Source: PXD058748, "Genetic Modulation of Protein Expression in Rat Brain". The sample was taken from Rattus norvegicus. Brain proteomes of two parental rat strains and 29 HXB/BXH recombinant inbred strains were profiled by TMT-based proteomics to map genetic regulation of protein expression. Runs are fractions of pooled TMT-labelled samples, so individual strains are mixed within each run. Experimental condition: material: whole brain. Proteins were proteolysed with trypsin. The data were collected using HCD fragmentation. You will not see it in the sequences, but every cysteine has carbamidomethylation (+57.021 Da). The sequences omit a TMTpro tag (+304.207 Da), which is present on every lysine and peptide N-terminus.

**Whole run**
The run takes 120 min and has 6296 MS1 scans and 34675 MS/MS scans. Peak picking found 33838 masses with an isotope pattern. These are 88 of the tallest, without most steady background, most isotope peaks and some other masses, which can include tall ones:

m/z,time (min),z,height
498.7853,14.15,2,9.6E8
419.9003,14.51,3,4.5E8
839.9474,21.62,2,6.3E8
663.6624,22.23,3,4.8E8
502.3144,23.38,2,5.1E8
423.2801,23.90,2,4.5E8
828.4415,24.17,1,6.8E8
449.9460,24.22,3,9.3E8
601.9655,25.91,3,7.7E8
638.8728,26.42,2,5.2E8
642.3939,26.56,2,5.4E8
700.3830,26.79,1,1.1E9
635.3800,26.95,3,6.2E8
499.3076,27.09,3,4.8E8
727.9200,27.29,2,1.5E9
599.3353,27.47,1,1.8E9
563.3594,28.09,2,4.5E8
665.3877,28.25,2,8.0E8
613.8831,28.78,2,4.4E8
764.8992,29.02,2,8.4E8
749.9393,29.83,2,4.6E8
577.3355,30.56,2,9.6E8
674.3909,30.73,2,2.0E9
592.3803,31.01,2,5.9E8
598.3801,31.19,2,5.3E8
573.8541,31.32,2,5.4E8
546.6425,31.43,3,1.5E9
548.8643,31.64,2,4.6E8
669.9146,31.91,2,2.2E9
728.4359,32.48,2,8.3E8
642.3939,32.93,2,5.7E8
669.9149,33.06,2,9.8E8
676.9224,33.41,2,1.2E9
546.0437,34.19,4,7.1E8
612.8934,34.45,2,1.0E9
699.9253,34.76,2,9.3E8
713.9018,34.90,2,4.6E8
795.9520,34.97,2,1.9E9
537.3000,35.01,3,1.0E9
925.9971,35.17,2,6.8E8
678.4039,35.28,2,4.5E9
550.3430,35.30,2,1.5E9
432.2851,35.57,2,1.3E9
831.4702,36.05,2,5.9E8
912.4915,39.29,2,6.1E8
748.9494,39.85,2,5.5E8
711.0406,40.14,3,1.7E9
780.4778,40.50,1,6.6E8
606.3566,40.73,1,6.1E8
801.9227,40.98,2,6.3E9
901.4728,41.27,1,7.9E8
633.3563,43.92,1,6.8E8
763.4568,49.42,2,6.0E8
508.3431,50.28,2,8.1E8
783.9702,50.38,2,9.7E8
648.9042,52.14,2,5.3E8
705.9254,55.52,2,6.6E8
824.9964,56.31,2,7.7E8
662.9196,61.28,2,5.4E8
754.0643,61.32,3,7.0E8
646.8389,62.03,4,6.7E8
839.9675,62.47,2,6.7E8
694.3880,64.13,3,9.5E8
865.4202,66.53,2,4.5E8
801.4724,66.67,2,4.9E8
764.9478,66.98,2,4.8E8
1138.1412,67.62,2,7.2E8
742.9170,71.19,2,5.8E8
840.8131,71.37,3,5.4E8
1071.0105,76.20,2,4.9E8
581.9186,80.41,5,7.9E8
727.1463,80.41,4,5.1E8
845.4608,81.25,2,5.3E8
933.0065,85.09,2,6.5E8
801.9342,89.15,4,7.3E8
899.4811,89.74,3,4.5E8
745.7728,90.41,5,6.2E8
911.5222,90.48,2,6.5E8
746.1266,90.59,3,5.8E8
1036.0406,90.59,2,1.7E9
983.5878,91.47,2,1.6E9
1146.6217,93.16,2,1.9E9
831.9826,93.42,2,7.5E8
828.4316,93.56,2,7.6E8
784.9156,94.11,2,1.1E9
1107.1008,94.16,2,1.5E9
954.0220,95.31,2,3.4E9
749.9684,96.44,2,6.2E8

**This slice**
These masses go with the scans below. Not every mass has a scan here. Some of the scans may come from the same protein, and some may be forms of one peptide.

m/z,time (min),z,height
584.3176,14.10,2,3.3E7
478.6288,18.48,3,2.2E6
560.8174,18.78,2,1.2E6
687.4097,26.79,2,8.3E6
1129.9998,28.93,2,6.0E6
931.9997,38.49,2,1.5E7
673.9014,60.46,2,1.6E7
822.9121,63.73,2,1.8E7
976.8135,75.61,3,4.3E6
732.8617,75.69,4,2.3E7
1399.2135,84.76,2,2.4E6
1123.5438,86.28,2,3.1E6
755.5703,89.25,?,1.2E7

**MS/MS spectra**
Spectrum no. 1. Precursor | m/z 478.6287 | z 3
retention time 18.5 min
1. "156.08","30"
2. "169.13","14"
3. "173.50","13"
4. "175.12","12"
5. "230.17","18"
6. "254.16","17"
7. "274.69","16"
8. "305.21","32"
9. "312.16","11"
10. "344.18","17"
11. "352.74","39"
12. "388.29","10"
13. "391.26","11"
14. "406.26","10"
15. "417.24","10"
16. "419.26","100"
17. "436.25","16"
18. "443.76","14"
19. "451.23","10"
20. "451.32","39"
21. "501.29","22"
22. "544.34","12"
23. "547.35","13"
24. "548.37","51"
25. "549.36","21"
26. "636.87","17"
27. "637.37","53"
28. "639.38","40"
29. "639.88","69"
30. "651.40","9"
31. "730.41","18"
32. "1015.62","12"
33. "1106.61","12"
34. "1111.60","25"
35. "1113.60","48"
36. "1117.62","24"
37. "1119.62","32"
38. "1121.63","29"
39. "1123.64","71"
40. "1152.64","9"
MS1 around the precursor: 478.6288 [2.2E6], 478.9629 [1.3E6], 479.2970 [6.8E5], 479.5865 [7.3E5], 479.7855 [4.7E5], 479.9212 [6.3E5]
Best hit: NPVDRPK
Probability: 95%
Source protein: Microtubule-associated protein 7 (Map7, A0ABK0L9L9)
Annotated peaks:
1. "156.08","30" (none)
2. "169.13","14" (none)
3. "173.50","13" (none)
4. "175.12","12" (none)
5. "230.17","18" (none)
6. "254.16","17" (none)
7. "274.69","16" (y2^2)
8. "305.21","32" (cleaved tag)
9. "312.16","11" (PVD internal)
10. "344.18","17" (none)
11. "352.74","39" (y3^2)
12. "388.29","10" (none)
13. "391.26","11" (a1)
14. "406.26","10" (none)
15. "417.24","10" (none)
16. "419.26","100" (b1)
17. "436.25","16" (none)
18. "443.76","14" (b5^2)
19. "451.23","10" (none)
20. "451.32","39" (y1)
21. "501.29","22" (none)
22. "544.34","12" (none)
23. "547.35","13" (none)
24. "548.37","51" (y2)
25. "549.36","21" (none)
26. "636.87","17" (none)
27. "637.37","53" (none)
28. "639.38","40" (none)
29. "639.88","69" (none)
30. "651.40","9" (none)
31. "730.41","18" (b4)
32. "1015.62","12" (y6)
33. "1106.61","12" (none)
34. "1111.60","25" (none)
35. "1113.60","48" (none)
36. "1117.62","24" (none)
37. "1119.62","32" (none)
38. "1121.63","29" (none)
39. "1123.64","71" (none)
40. "1152.64","9" (none)

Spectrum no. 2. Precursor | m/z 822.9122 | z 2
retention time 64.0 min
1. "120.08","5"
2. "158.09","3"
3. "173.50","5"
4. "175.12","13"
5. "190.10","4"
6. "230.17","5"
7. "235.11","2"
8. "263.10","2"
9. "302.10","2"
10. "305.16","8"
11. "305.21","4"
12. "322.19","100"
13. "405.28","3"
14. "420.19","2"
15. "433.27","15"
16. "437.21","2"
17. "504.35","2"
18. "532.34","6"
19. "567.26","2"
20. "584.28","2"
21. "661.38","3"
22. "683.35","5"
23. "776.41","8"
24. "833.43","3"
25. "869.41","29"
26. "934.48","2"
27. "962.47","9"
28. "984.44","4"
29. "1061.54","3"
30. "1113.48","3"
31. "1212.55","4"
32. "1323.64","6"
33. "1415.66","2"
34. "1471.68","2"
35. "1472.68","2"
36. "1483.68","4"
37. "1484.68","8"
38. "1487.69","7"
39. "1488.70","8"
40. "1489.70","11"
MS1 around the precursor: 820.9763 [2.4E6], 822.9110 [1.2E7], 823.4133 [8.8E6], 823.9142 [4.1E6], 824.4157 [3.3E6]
Best hit: QVEDGEVFDFR
Probability: 99%
Source protein: Nck-associated protein 1 (Nckap1, P55161)
Annotated peaks:
1. "120.08","5" (imm. F)
2. "158.09","3" (y1-17)
3. "173.50","5" (none)
4. "175.12","13" (y1)
5. "190.10","4" (none)
6. "230.17","5" (none)
7. "235.11","2" (FD-28 internal)
8. "263.10","2" (FD internal)
9. "302.10","2" (EDG internal)
10. "305.16","8" (y2-17)
11. "305.21","4" (cleaved tag)
12. "322.19","100" (y2)
13. "405.28","3" (a1)
14. "420.19","2" (y3-17)
15. "433.27","15" (b1)
16. "437.21","2" (y3)
17. "504.35","2" (a2)
18. "532.34","6" (b2)
19. "567.26","2" (y4-17)
20. "584.28","2" (y4)
21. "661.38","3" (b3)
22. "683.35","5" (y5)
23. "776.41","8" (b4)
24. "833.43","3" (b5)
25. "869.41","29" (y7)
26. "934.48","2" (a6)
27. "962.47","9" (b6)
28. "984.44","4" (y8)
29. "1061.54","3" (b7)
30. "1113.48","3" (y9)
31. "1212.55","4" (y10)
32. "1323.64","6" (b9)
33. "1415.66","2" (none)
34. "1471.68","2" (none)
35. "1472.68","2" (none)
36. "1483.68","4" (none)
37. "1484.68","8" (none)
38. "1487.69","7" (none)
39. "1488.70","8" (none)
40. "1489.70","11" (none)

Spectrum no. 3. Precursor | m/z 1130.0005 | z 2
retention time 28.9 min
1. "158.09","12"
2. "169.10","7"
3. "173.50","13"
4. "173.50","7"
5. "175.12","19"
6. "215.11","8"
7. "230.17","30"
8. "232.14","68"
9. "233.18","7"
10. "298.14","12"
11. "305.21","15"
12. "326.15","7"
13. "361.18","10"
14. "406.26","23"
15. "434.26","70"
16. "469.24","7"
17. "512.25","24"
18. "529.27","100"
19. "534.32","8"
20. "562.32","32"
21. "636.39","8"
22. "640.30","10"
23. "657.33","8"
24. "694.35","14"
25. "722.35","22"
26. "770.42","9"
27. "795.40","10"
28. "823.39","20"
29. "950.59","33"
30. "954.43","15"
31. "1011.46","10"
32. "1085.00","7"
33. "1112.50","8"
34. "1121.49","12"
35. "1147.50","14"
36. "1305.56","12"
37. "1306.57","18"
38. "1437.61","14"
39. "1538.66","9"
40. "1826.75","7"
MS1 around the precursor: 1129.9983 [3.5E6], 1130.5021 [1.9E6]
Best hit: EQCTMGTGCCLQPAEGR
Probability: 99%
Source protein: Tenascin (Tnc, A0A8I6ARC1)
Annotated peaks:
1. "158.09","12" (y1-17)
2. "169.10","7" (PA internal)
3. "173.50","13" (none)
4. "173.50","7" (none)
5. "175.12","19" (y1)
6. "215.11","8" (y2-17)
7. "230.17","30" (none)
8. "232.14","68" (y2)
9. "233.18","7" (none)
10. "298.14","12" (PAE internal)
11. "305.21","15" (cleaved tag)
12. "326.15","7" (none)
13. "361.18","10" (y3)
14. "406.26","23" (a1)
15. "434.26","70" (b1)
16. "469.24","7" (none)
17. "512.25","24" (y5-17)
18. "529.27","100" (y5)
19. "534.32","8" (a2)
20. "562.32","32" (b2)
21. "636.39","8" (none)
22. "640.30","10" (y6-17)
23. "657.33","8" (y6)
24. "694.35","14" (a3)
25. "722.35","22" (b3)
26. "770.42","9" (y7)
27. "795.40","10" (a4)
28. "823.39","20" (b4)
29. "950.59","33" (none)
30. "954.43","15" (b5)
31. "1011.46","10" (b6)
32. "1085.00","7" (none)
33. "1112.50","8" (b7)
34. "1121.49","12" (precursor-17^2)
35. "1147.50","14" (y10)
36. "1305.56","12" (y12)
37. "1306.57","18" (y12 13C)
38. "1437.61","14" (none)
39. "1538.66","9" (none)
40. "1826.75","7" (none)

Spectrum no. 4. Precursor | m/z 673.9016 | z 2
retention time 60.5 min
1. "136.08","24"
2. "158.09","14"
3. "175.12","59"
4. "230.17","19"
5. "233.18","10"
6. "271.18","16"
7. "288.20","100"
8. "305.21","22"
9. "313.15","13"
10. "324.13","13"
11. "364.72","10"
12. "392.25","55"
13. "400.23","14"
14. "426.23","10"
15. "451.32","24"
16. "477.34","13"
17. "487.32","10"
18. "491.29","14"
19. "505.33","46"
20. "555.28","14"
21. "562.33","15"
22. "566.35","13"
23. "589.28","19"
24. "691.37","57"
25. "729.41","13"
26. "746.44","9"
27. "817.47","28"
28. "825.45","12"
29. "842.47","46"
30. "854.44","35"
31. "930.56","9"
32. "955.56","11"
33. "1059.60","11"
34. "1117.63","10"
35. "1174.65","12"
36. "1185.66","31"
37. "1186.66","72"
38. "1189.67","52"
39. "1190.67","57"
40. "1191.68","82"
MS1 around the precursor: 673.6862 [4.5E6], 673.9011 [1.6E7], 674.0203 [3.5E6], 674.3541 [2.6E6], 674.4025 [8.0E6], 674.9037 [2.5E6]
Best hit: SLPGSALELR
Probability: 99%
Source protein: Liprin-alpha-3 (Ppfia3, Q91Z79)
Annotated peaks:
1. "136.08","24" (none)
2. "158.09","14" (y1-17)
3. "175.12","59" (y1)
4. "230.17","19" (none)
5. "233.18","10" (none)
6. "271.18","16" (y2-17)
7. "288.20","100" (y2)
8. "305.21","22" (cleaved tag)
9. "313.15","13" (PGSA internal)
10. "324.13","13" (none)
11. "364.72","10" (none)
12. "392.25","55" (b1)
13. "400.23","14" (none)
14. "426.23","10" (PGSAL internal)
15. "451.32","24" (none)
16. "477.34","13" (a2)
17. "487.32","10" (b2-18)
18. "491.29","14" (none)
19. "505.33","46" (b2)
20. "555.28","14" (PGSALE internal)
21. "562.33","15" (none)
22. "566.35","13" (none)
23. "589.28","19" (none)
24. "691.37","57" (none)
25. "729.41","13" (none)
26. "746.44","9" (b5)
27. "817.47","28" (b6)
28. "825.45","12" (y8-17)
29. "842.47","46" (y8)
30. "854.44","35" (none)
31. "930.56","9" (b7)
32. "955.56","11" (y9)
33. "1059.60","11" (b8)
34. "1117.63","10" (none)
35. "1174.65","12" (none)
36. "1185.66","31" (none)
37. "1186.66","72" (none)
38. "1189.67","52" (none)
39. "1190.67","57" (none)
40. "1191.68","82" (none)

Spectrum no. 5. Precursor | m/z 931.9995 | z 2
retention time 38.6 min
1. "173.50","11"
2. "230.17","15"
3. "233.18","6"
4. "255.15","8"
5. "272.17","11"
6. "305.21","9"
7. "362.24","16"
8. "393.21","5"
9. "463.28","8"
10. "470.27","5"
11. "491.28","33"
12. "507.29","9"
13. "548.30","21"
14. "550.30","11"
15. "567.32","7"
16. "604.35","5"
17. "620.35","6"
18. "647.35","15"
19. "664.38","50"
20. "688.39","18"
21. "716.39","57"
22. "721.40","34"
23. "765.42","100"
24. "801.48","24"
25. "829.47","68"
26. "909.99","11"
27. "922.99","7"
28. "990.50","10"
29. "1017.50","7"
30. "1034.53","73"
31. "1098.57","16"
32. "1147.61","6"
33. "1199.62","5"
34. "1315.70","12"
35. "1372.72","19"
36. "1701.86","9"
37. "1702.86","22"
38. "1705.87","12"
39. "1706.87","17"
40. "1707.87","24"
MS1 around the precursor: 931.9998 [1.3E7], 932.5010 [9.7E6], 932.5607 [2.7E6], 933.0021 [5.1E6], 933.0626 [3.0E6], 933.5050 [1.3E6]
Best hit: GEGPAIPGDTPPPTPR
Probability: 99%
Source protein: Liprin-alpha-3 (Ppfia3, Q91Z79)
Annotated peaks:
1. "173.50","11" (none)
2. "230.17","15" (none)
3. "233.18","6" (none)
4. "255.15","8" (y2-17)
5. "272.17","11" (y2)
6. "305.21","9" (cleaved tag)
7. "362.24","16" (b1)
8. "393.21","5" (TPPP internal)
9. "463.28","8" (a2)
10. "470.27","5" (y4)
11. "491.28","33" (b2)
12. "507.29","9" (none)
13. "548.30","21" (b3)
14. "550.30","11" (y5-17)
15. "567.32","7" (y5)
16. "604.35","5" (none)
17. "620.35","6" (none)
18. "647.35","15" (y6-17)
19. "664.38","50" (y6)
20. "688.39","18" (a5)
21. "716.39","57" (b5)
22. "721.40","34" (none)
23. "765.42","100" (y7)
24. "801.48","24" (a6)
25. "829.47","68" (b6)
26. "909.99","11" (none)
27. "922.99","7" (precursor-18^2)
28. "990.50","10" (none)
29. "1017.50","7" (y10-17)
30. "1034.53","73" (y10)
31. "1098.57","16" (b9)
32. "1147.61","6" (y11)
33. "1199.62","5" (b10)
34. "1315.70","12" (y13)
35. "1372.72","19" (y14)
36. "1701.86","9" (none)
37. "1702.86","22" (none)
38. "1705.87","12" (none)
39. "1706.87","17" (none)
40. "1707.87","24" (none)

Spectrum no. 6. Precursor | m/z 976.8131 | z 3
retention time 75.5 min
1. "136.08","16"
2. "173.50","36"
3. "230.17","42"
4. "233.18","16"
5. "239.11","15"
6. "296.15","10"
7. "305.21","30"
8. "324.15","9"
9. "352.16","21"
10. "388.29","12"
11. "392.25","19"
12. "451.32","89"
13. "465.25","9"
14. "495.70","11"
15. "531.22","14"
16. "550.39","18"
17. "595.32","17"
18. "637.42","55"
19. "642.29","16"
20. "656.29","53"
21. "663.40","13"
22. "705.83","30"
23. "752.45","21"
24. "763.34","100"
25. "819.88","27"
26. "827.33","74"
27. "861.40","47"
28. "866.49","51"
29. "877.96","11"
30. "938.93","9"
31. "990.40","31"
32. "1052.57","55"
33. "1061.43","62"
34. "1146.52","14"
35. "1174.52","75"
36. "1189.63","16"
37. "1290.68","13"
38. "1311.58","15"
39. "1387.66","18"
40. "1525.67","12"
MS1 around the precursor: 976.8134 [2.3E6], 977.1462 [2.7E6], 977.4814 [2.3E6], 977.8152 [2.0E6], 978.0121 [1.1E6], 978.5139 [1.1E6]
Best hit: SCCDYALHVDITHWNDSVK
Probability: 99%
Source protein: Dihydropyrimidinase-related protein 3 (Dpysl3, Q62952)
Annotated peaks:
1. "136.08","16" (imm. Y)
2. "173.50","36" (none)
3. "230.17","42" (none)
4. "233.18","16" (none)
5. "239.11","15" (TH internal)
6. "296.15","10" (HW-28 internal)
7. "305.21","30" (cleaved tag)
8. "324.15","9" (HW internal)
9. "352.16","21" (HVD internal)
10. "388.29","12" (none)
11. "392.25","19" (b1)
12. "451.32","89" (y1)
13. "465.25","9" (LHVD internal)
14. "495.70","11" (none)
15. "531.22","14" (none)
16. "550.39","18" (y2)
17. "595.32","17" (y7^2)
18. "637.42","55" (y3)
19. "642.29","16" (none)
20. "656.29","53" (b8^2)
21. "663.40","13" (none)
22. "705.83","30" (b9^2)
23. "752.45","21" (y4)
24. "763.34","100" (b10^2)
25. "819.88","27" (b11^2)
26. "827.33","74" (b4)
27. "861.40","47" (b12-18^2)
28. "866.49","51" (y5)
29. "877.96","11" (y12^2)
30. "938.93","9" (b13^2)
31. "990.40","31" (b5)
32. "1052.57","55" (y6)
33. "1061.43","62" (b6)
34. "1146.52","14" (b16^2)
35. "1174.52","75" (b7)
36. "1189.63","16" (y7)
37. "1290.68","13" (y8)
38. "1311.58","15" (b8)
39. "1387.66","18" (none)
40. "1525.67","12" (b10)

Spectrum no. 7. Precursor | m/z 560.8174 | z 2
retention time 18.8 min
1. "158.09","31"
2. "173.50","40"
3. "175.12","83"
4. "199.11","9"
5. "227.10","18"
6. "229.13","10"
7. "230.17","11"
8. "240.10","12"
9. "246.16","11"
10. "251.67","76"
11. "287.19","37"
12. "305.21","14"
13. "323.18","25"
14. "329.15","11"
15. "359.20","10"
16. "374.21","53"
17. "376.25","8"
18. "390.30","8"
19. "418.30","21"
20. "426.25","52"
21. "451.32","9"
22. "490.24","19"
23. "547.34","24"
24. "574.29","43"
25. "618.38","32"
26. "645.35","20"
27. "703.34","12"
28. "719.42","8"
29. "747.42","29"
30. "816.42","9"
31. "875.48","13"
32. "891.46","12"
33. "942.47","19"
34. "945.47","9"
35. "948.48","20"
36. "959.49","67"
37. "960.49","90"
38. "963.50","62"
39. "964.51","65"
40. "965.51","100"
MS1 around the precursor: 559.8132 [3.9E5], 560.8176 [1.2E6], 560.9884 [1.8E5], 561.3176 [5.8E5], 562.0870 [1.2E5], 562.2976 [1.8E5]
Best hit: LEAEQAR
Probability: 98%
Source protein: Microtubule-associated protein 7 (Map7, A0ABK0L9L9)
Annotated peaks:
1. "158.09","31" (y1-17)
2. "173.50","40" (none)
3. "175.12","83" (y1)
4. "199.11","9" (none)
5. "227.10","18" (none)
6. "229.13","10" (y2-17)
7. "230.17","11" (none)
8. "240.10","12" (none)
9. "246.16","11" (y2)
10. "251.67","76" (none)
11. "287.19","37" (none)
12. "305.21","14" (cleaved tag)
13. "323.18","25" (none)
14. "329.15","11" (AEQ internal)
15. "359.20","10" (none)
16. "374.21","53" (y3)
17. "376.25","8" (none)
18. "390.30","8" (a1)
19. "418.30","21" (b1)
20. "426.25","52" (none)
21. "451.32","9" (none)
22. "490.24","19" (none)
23. "547.34","24" (b2)
24. "574.29","43" (y5)
25. "618.38","32" (b3)
26. "645.35","20" (none)
27. "703.34","12" (y6)
28. "719.42","8" (a4)
29. "747.42","29" (b4)
30. "816.42","9" (none)
31. "875.48","13" (b5)
32. "891.46","12" (none)
33. "942.47","19" (none)
34. "945.47","9" (none)
35. "948.48","20" (none)
36. "959.49","67" (none)
37. "960.49","90" (none)
38. "963.50","62" (none)
39. "964.51","65" (none)
40. "965.51","100" (none)

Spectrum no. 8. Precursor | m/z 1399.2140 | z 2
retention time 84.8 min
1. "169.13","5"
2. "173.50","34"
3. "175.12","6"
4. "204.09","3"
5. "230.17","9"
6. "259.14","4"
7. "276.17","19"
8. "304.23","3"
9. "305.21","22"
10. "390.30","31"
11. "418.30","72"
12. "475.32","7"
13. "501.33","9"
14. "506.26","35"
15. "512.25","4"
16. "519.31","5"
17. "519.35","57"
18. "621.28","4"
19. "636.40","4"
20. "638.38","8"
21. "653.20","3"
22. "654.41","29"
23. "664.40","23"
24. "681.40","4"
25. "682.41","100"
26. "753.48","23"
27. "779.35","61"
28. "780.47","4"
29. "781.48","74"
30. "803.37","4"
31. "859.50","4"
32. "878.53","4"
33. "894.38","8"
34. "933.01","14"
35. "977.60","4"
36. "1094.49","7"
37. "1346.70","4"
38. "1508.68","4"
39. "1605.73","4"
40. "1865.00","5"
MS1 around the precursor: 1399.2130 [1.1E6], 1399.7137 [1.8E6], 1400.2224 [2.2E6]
Best hit: ITYVPVTGGPPSMVTVDGTDTETR
Probability: 99%
Source protein: Tenascin (Tnc, A0A8I6ARC1)
Annotated peaks:
1. "169.13","5" (none)
2. "173.50","34" (none)
3. "175.12","6" (y1)
4. "204.09","3" (none)
5. "230.17","9" (none)
6. "259.14","4" (y2-17)
7. "276.17","19" (y2)
8. "304.23","3" (none)
9. "305.21","22" (cleaved tag)
10. "390.30","31" (a1)
11. "418.30","72" (b1)
12. "475.32","7" (none)
13. "501.33","9" (b2-18)
14. "506.26","35" (y4)
15. "512.25","4" (PPSMV internal)
16. "519.31","5" (none)
17. "519.35","57" (b2)
18. "621.28","4" (y5)
19. "636.40","4" (none)
20. "638.38","8" (none)
21. "653.20","3" (none)
22. "654.41","29" (a3)
23. "664.40","23" (b3-18)
24. "681.40","4" (none)
25. "682.41","100" (b3)
26. "753.48","23" (a4)
27. "779.35","61" (y7)
28. "780.47","4" (none)
29. "781.48","74" (b4)
30. "803.37","4" (y15^2)
31. "859.50","4" (none)
32. "878.53","4" (b5)
33. "894.38","8" (y8)
34. "933.01","14" (none)
35. "977.60","4" (b6)
36. "1094.49","7" (y10)
37. "1346.70","4" (none)
38. "1508.68","4" (y14)
39. "1605.73","4" (y15)
40. "1865.00","5" (none)

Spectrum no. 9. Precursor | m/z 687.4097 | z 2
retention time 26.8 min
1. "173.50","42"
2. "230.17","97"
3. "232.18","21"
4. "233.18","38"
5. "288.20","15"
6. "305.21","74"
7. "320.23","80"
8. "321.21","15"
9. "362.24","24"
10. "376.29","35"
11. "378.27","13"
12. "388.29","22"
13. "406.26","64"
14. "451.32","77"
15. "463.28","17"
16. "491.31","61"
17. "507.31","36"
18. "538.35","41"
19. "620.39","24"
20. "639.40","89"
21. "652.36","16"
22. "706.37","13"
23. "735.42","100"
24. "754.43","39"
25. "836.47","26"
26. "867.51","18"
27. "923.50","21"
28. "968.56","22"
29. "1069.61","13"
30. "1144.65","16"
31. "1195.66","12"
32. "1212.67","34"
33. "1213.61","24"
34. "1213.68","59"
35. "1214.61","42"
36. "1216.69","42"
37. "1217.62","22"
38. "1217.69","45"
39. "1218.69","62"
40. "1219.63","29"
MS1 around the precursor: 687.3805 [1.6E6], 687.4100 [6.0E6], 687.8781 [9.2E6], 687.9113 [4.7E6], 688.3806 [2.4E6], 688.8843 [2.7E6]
Best hit: TTLDTSK
Probability: 99%
Source protein: Ras-specific guanine nucleotide-releasing factor 1 (Rasgrf1, P28818)
Annotated peaks:
1. "173.50","42" (none)
2. "230.17","97" (none)
3. "232.18","21" (none)
4. "233.18","38" (none)
5. "288.20","15" (none)
6. "305.21","74" (cleaved tag)
7. "320.23","80" (none)
8. "321.21","15" (none)
9. "362.24","24" (none)
10. "376.29","35" (none)
11. "378.27","13" (a1)
12. "388.29","22" (none)
13. "406.26","64" (b1)
14. "451.32","77" (y1)
15. "463.28","17" (none)
16. "491.31","61" (none)
17. "507.31","36" (b2)
18. "538.35","41" (y2)
19. "620.39","24" (b3)
20. "639.40","89" (y3)
21. "652.36","16" (none)
22. "706.37","13" (none)
23. "735.42","100" (b4)
24. "754.43","39" (y4)
25. "836.47","26" (b5)
26. "867.51","18" (y5)
27. "923.50","21" (b6)
28. "968.56","22" (y6)
29. "1069.61","13" (none)
30. "1144.65","16" (none)
31. "1195.66","12" (none)
32. "1212.67","34" (none)
33. "1213.61","24" (none)
34. "1213.68","59" (none)
35. "1214.61","42" (none)
36. "1216.69","42" (none)
37. "1217.62","22" (none)
38. "1217.69","45" (none)
39. "1218.69","62" (none)
40. "1219.63","29" (none)

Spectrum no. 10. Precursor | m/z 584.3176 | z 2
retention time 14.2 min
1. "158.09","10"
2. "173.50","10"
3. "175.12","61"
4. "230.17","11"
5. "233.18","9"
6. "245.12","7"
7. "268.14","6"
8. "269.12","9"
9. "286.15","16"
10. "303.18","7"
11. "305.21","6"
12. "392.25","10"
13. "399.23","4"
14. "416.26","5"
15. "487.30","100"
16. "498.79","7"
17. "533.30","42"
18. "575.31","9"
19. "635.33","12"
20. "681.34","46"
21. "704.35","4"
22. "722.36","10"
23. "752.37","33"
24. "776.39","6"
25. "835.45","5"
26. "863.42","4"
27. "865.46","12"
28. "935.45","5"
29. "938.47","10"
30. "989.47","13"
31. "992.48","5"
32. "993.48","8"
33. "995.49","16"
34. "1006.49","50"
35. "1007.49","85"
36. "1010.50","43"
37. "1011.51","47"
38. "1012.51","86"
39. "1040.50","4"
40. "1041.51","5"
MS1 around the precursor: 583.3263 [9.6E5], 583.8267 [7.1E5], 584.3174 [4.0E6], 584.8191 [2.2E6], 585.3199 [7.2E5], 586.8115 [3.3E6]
Best hit: SSSDALQR
Probability: 99%
Source protein: Serine incorporator 5 (Serinc5, Q63175)
Annotated peaks:
1. "158.09","10" (y1-17)
2. "173.50","10" (none)
3. "175.12","61" (y1)
4. "230.17","11" (none)
5. "233.18","9" (none)
6. "245.12","7" (none)
7. "268.14","6" (none)
8. "269.12","9" (none)
9. "286.15","16" (y2-17)
10. "303.18","7" (y2)
11. "305.21","6" (cleaved tag)
12. "392.25","10" (b1)
13. "399.23","4" (y3-17)
14. "416.26","5" (y3)
15. "487.30","100" (y4)
16. "498.79","7" (none)
17. "533.30","42" (none)
18. "575.31","9" (precursor-18^2)
19. "635.33","12" (none)
20. "681.34","46" (b4)
21. "704.35","4" (none)
22. "722.36","10" (none)
23. "752.37","33" (b5)
24. "776.39","6" (y7)
25. "835.45","5" (none)
26. "863.42","4" (none)
27. "865.46","12" (b6)
28. "935.45","5" (none)
29. "938.47","10" (none)
30. "989.47","13" (none)
31. "992.48","5" (none)
32. "993.48","8" (none)
33. "995.49","16" (none)
34. "1006.49","50" (none)
35. "1007.49","85" (none)
36. "1010.50","43" (none)
37. "1011.51","47" (none)
38. "1012.51","86" (none)
39. "1040.50","4" (none)
40. "1041.51","5" (none)

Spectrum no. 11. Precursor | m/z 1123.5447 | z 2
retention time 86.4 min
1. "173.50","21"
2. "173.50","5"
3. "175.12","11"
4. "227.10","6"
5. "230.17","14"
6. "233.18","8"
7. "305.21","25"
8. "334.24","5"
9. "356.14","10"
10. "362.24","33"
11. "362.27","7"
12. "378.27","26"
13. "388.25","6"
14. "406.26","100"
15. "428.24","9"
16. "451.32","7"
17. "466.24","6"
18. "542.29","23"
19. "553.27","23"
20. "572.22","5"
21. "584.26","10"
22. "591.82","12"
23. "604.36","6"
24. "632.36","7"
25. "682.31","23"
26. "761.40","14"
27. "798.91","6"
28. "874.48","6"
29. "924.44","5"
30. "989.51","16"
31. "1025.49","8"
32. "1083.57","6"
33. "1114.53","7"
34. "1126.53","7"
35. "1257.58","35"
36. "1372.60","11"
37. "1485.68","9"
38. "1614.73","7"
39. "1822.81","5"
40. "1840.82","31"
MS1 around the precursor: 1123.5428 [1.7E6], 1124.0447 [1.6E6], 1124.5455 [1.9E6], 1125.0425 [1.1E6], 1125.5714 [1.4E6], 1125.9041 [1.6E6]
Best hit: TPEEIDMTTLEESSGFR
Probability: 99%
Source protein: Ras-specific guanine nucleotide-releasing factor 1 (Rasgrf1, P28818)
Annotated peaks:
1. "173.50","21" (none)
2. "173.50","5" (none)
3. "175.12","11" (y1)
4. "227.10","6" (PE internal)
5. "230.17","14" (none)
6. "233.18","8" (none)
7. "305.21","25" (cleaved tag)
8. "334.24","5" (none)
9. "356.14","10" (PEE internal)
10. "362.24","33" (none)
11. "362.27","7" (none)
12. "378.27","26" (a1)
13. "388.25","6" (none)
14. "406.26","100" (b1)
15. "428.24","9" (none)
16. "451.32","7" (none)
17. "466.24","6" (y4)
18. "542.29","23" (none)
19. "553.27","23" (y5)
20. "572.22","5" (none)
21. "584.26","10" (PEEID internal)
22. "591.82","12" (none)
23. "604.36","6" (a3)
24. "632.36","7" (b3)
25. "682.31","23" (y6)
26. "761.40","14" (b4)
27. "798.91","6" (none)
28. "874.48","6" (b5)
29. "924.44","5" (y8)
30. "989.51","16" (b6)
31. "1025.49","8" (y9)
32. "1083.57","6" (none)
33. "1114.53","7" (precursor-18^2)
34. "1126.53","7" (y10)
35. "1257.58","35" (y11)
36. "1372.60","11" (y12)
37. "1485.68","9" (y13)
38. "1614.73","7" (y14)
39. "1822.81","5" (y16-18)
40. "1840.82","31" (y16)

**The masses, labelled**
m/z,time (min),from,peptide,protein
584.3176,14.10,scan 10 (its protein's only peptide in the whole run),SSSDALQR,Serinc5 (rests on one peptide)
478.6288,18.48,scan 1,NPVDRPK,Map7
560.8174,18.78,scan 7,LEAEQAR,Map7
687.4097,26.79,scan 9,TTLDTSK,Rasgrf1
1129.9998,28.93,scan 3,EQCTMGTGCCLQPAEGR,Tnc
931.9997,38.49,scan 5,GEGPAIPGDTPPPTPR,Ppfia3
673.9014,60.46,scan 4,SLPGSALELR,Ppfia3
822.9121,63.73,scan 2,QVEDGEVFDFR,Nckap1
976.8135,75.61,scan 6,SCCDYALHVDITHWNDSVK,Dpysl3
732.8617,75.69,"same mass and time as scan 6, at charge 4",SCCDYALHVDITHWNDSVK,Dpysl3
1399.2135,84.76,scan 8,ITYVPVTGGPPSMVTVDGTDTETR,Tnc
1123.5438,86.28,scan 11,TPEEIDMTTLEESSGFR,Rasgrf1
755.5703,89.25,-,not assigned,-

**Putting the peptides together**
- Scans 1 and 7: 2 peptides of Microtubule-associated protein 7 (Map7, A0ABK0L9L9). These scans cover residues 289-295 and 531-537 of its 745 residues.
- Scans 3 and 8: 2 peptides of Tenascin (Tnc, A0A8I6ARC1). These scans cover residues 138-154 and 1743-1766 of its 2202 residues.
- Scans 4 and 5: 2 peptides of Liprin-alpha-3 (Ppfia3, Q91Z79). These scans cover residues 507-516 and 703-718 of its 1192 residues.
- Scans 9 and 11: 2 peptides of Ras-specific guanine nucleotide-releasing factor 1 (Rasgrf1, P28818). These scans cover residues 776-782 and 792-808 of its 1244 residues.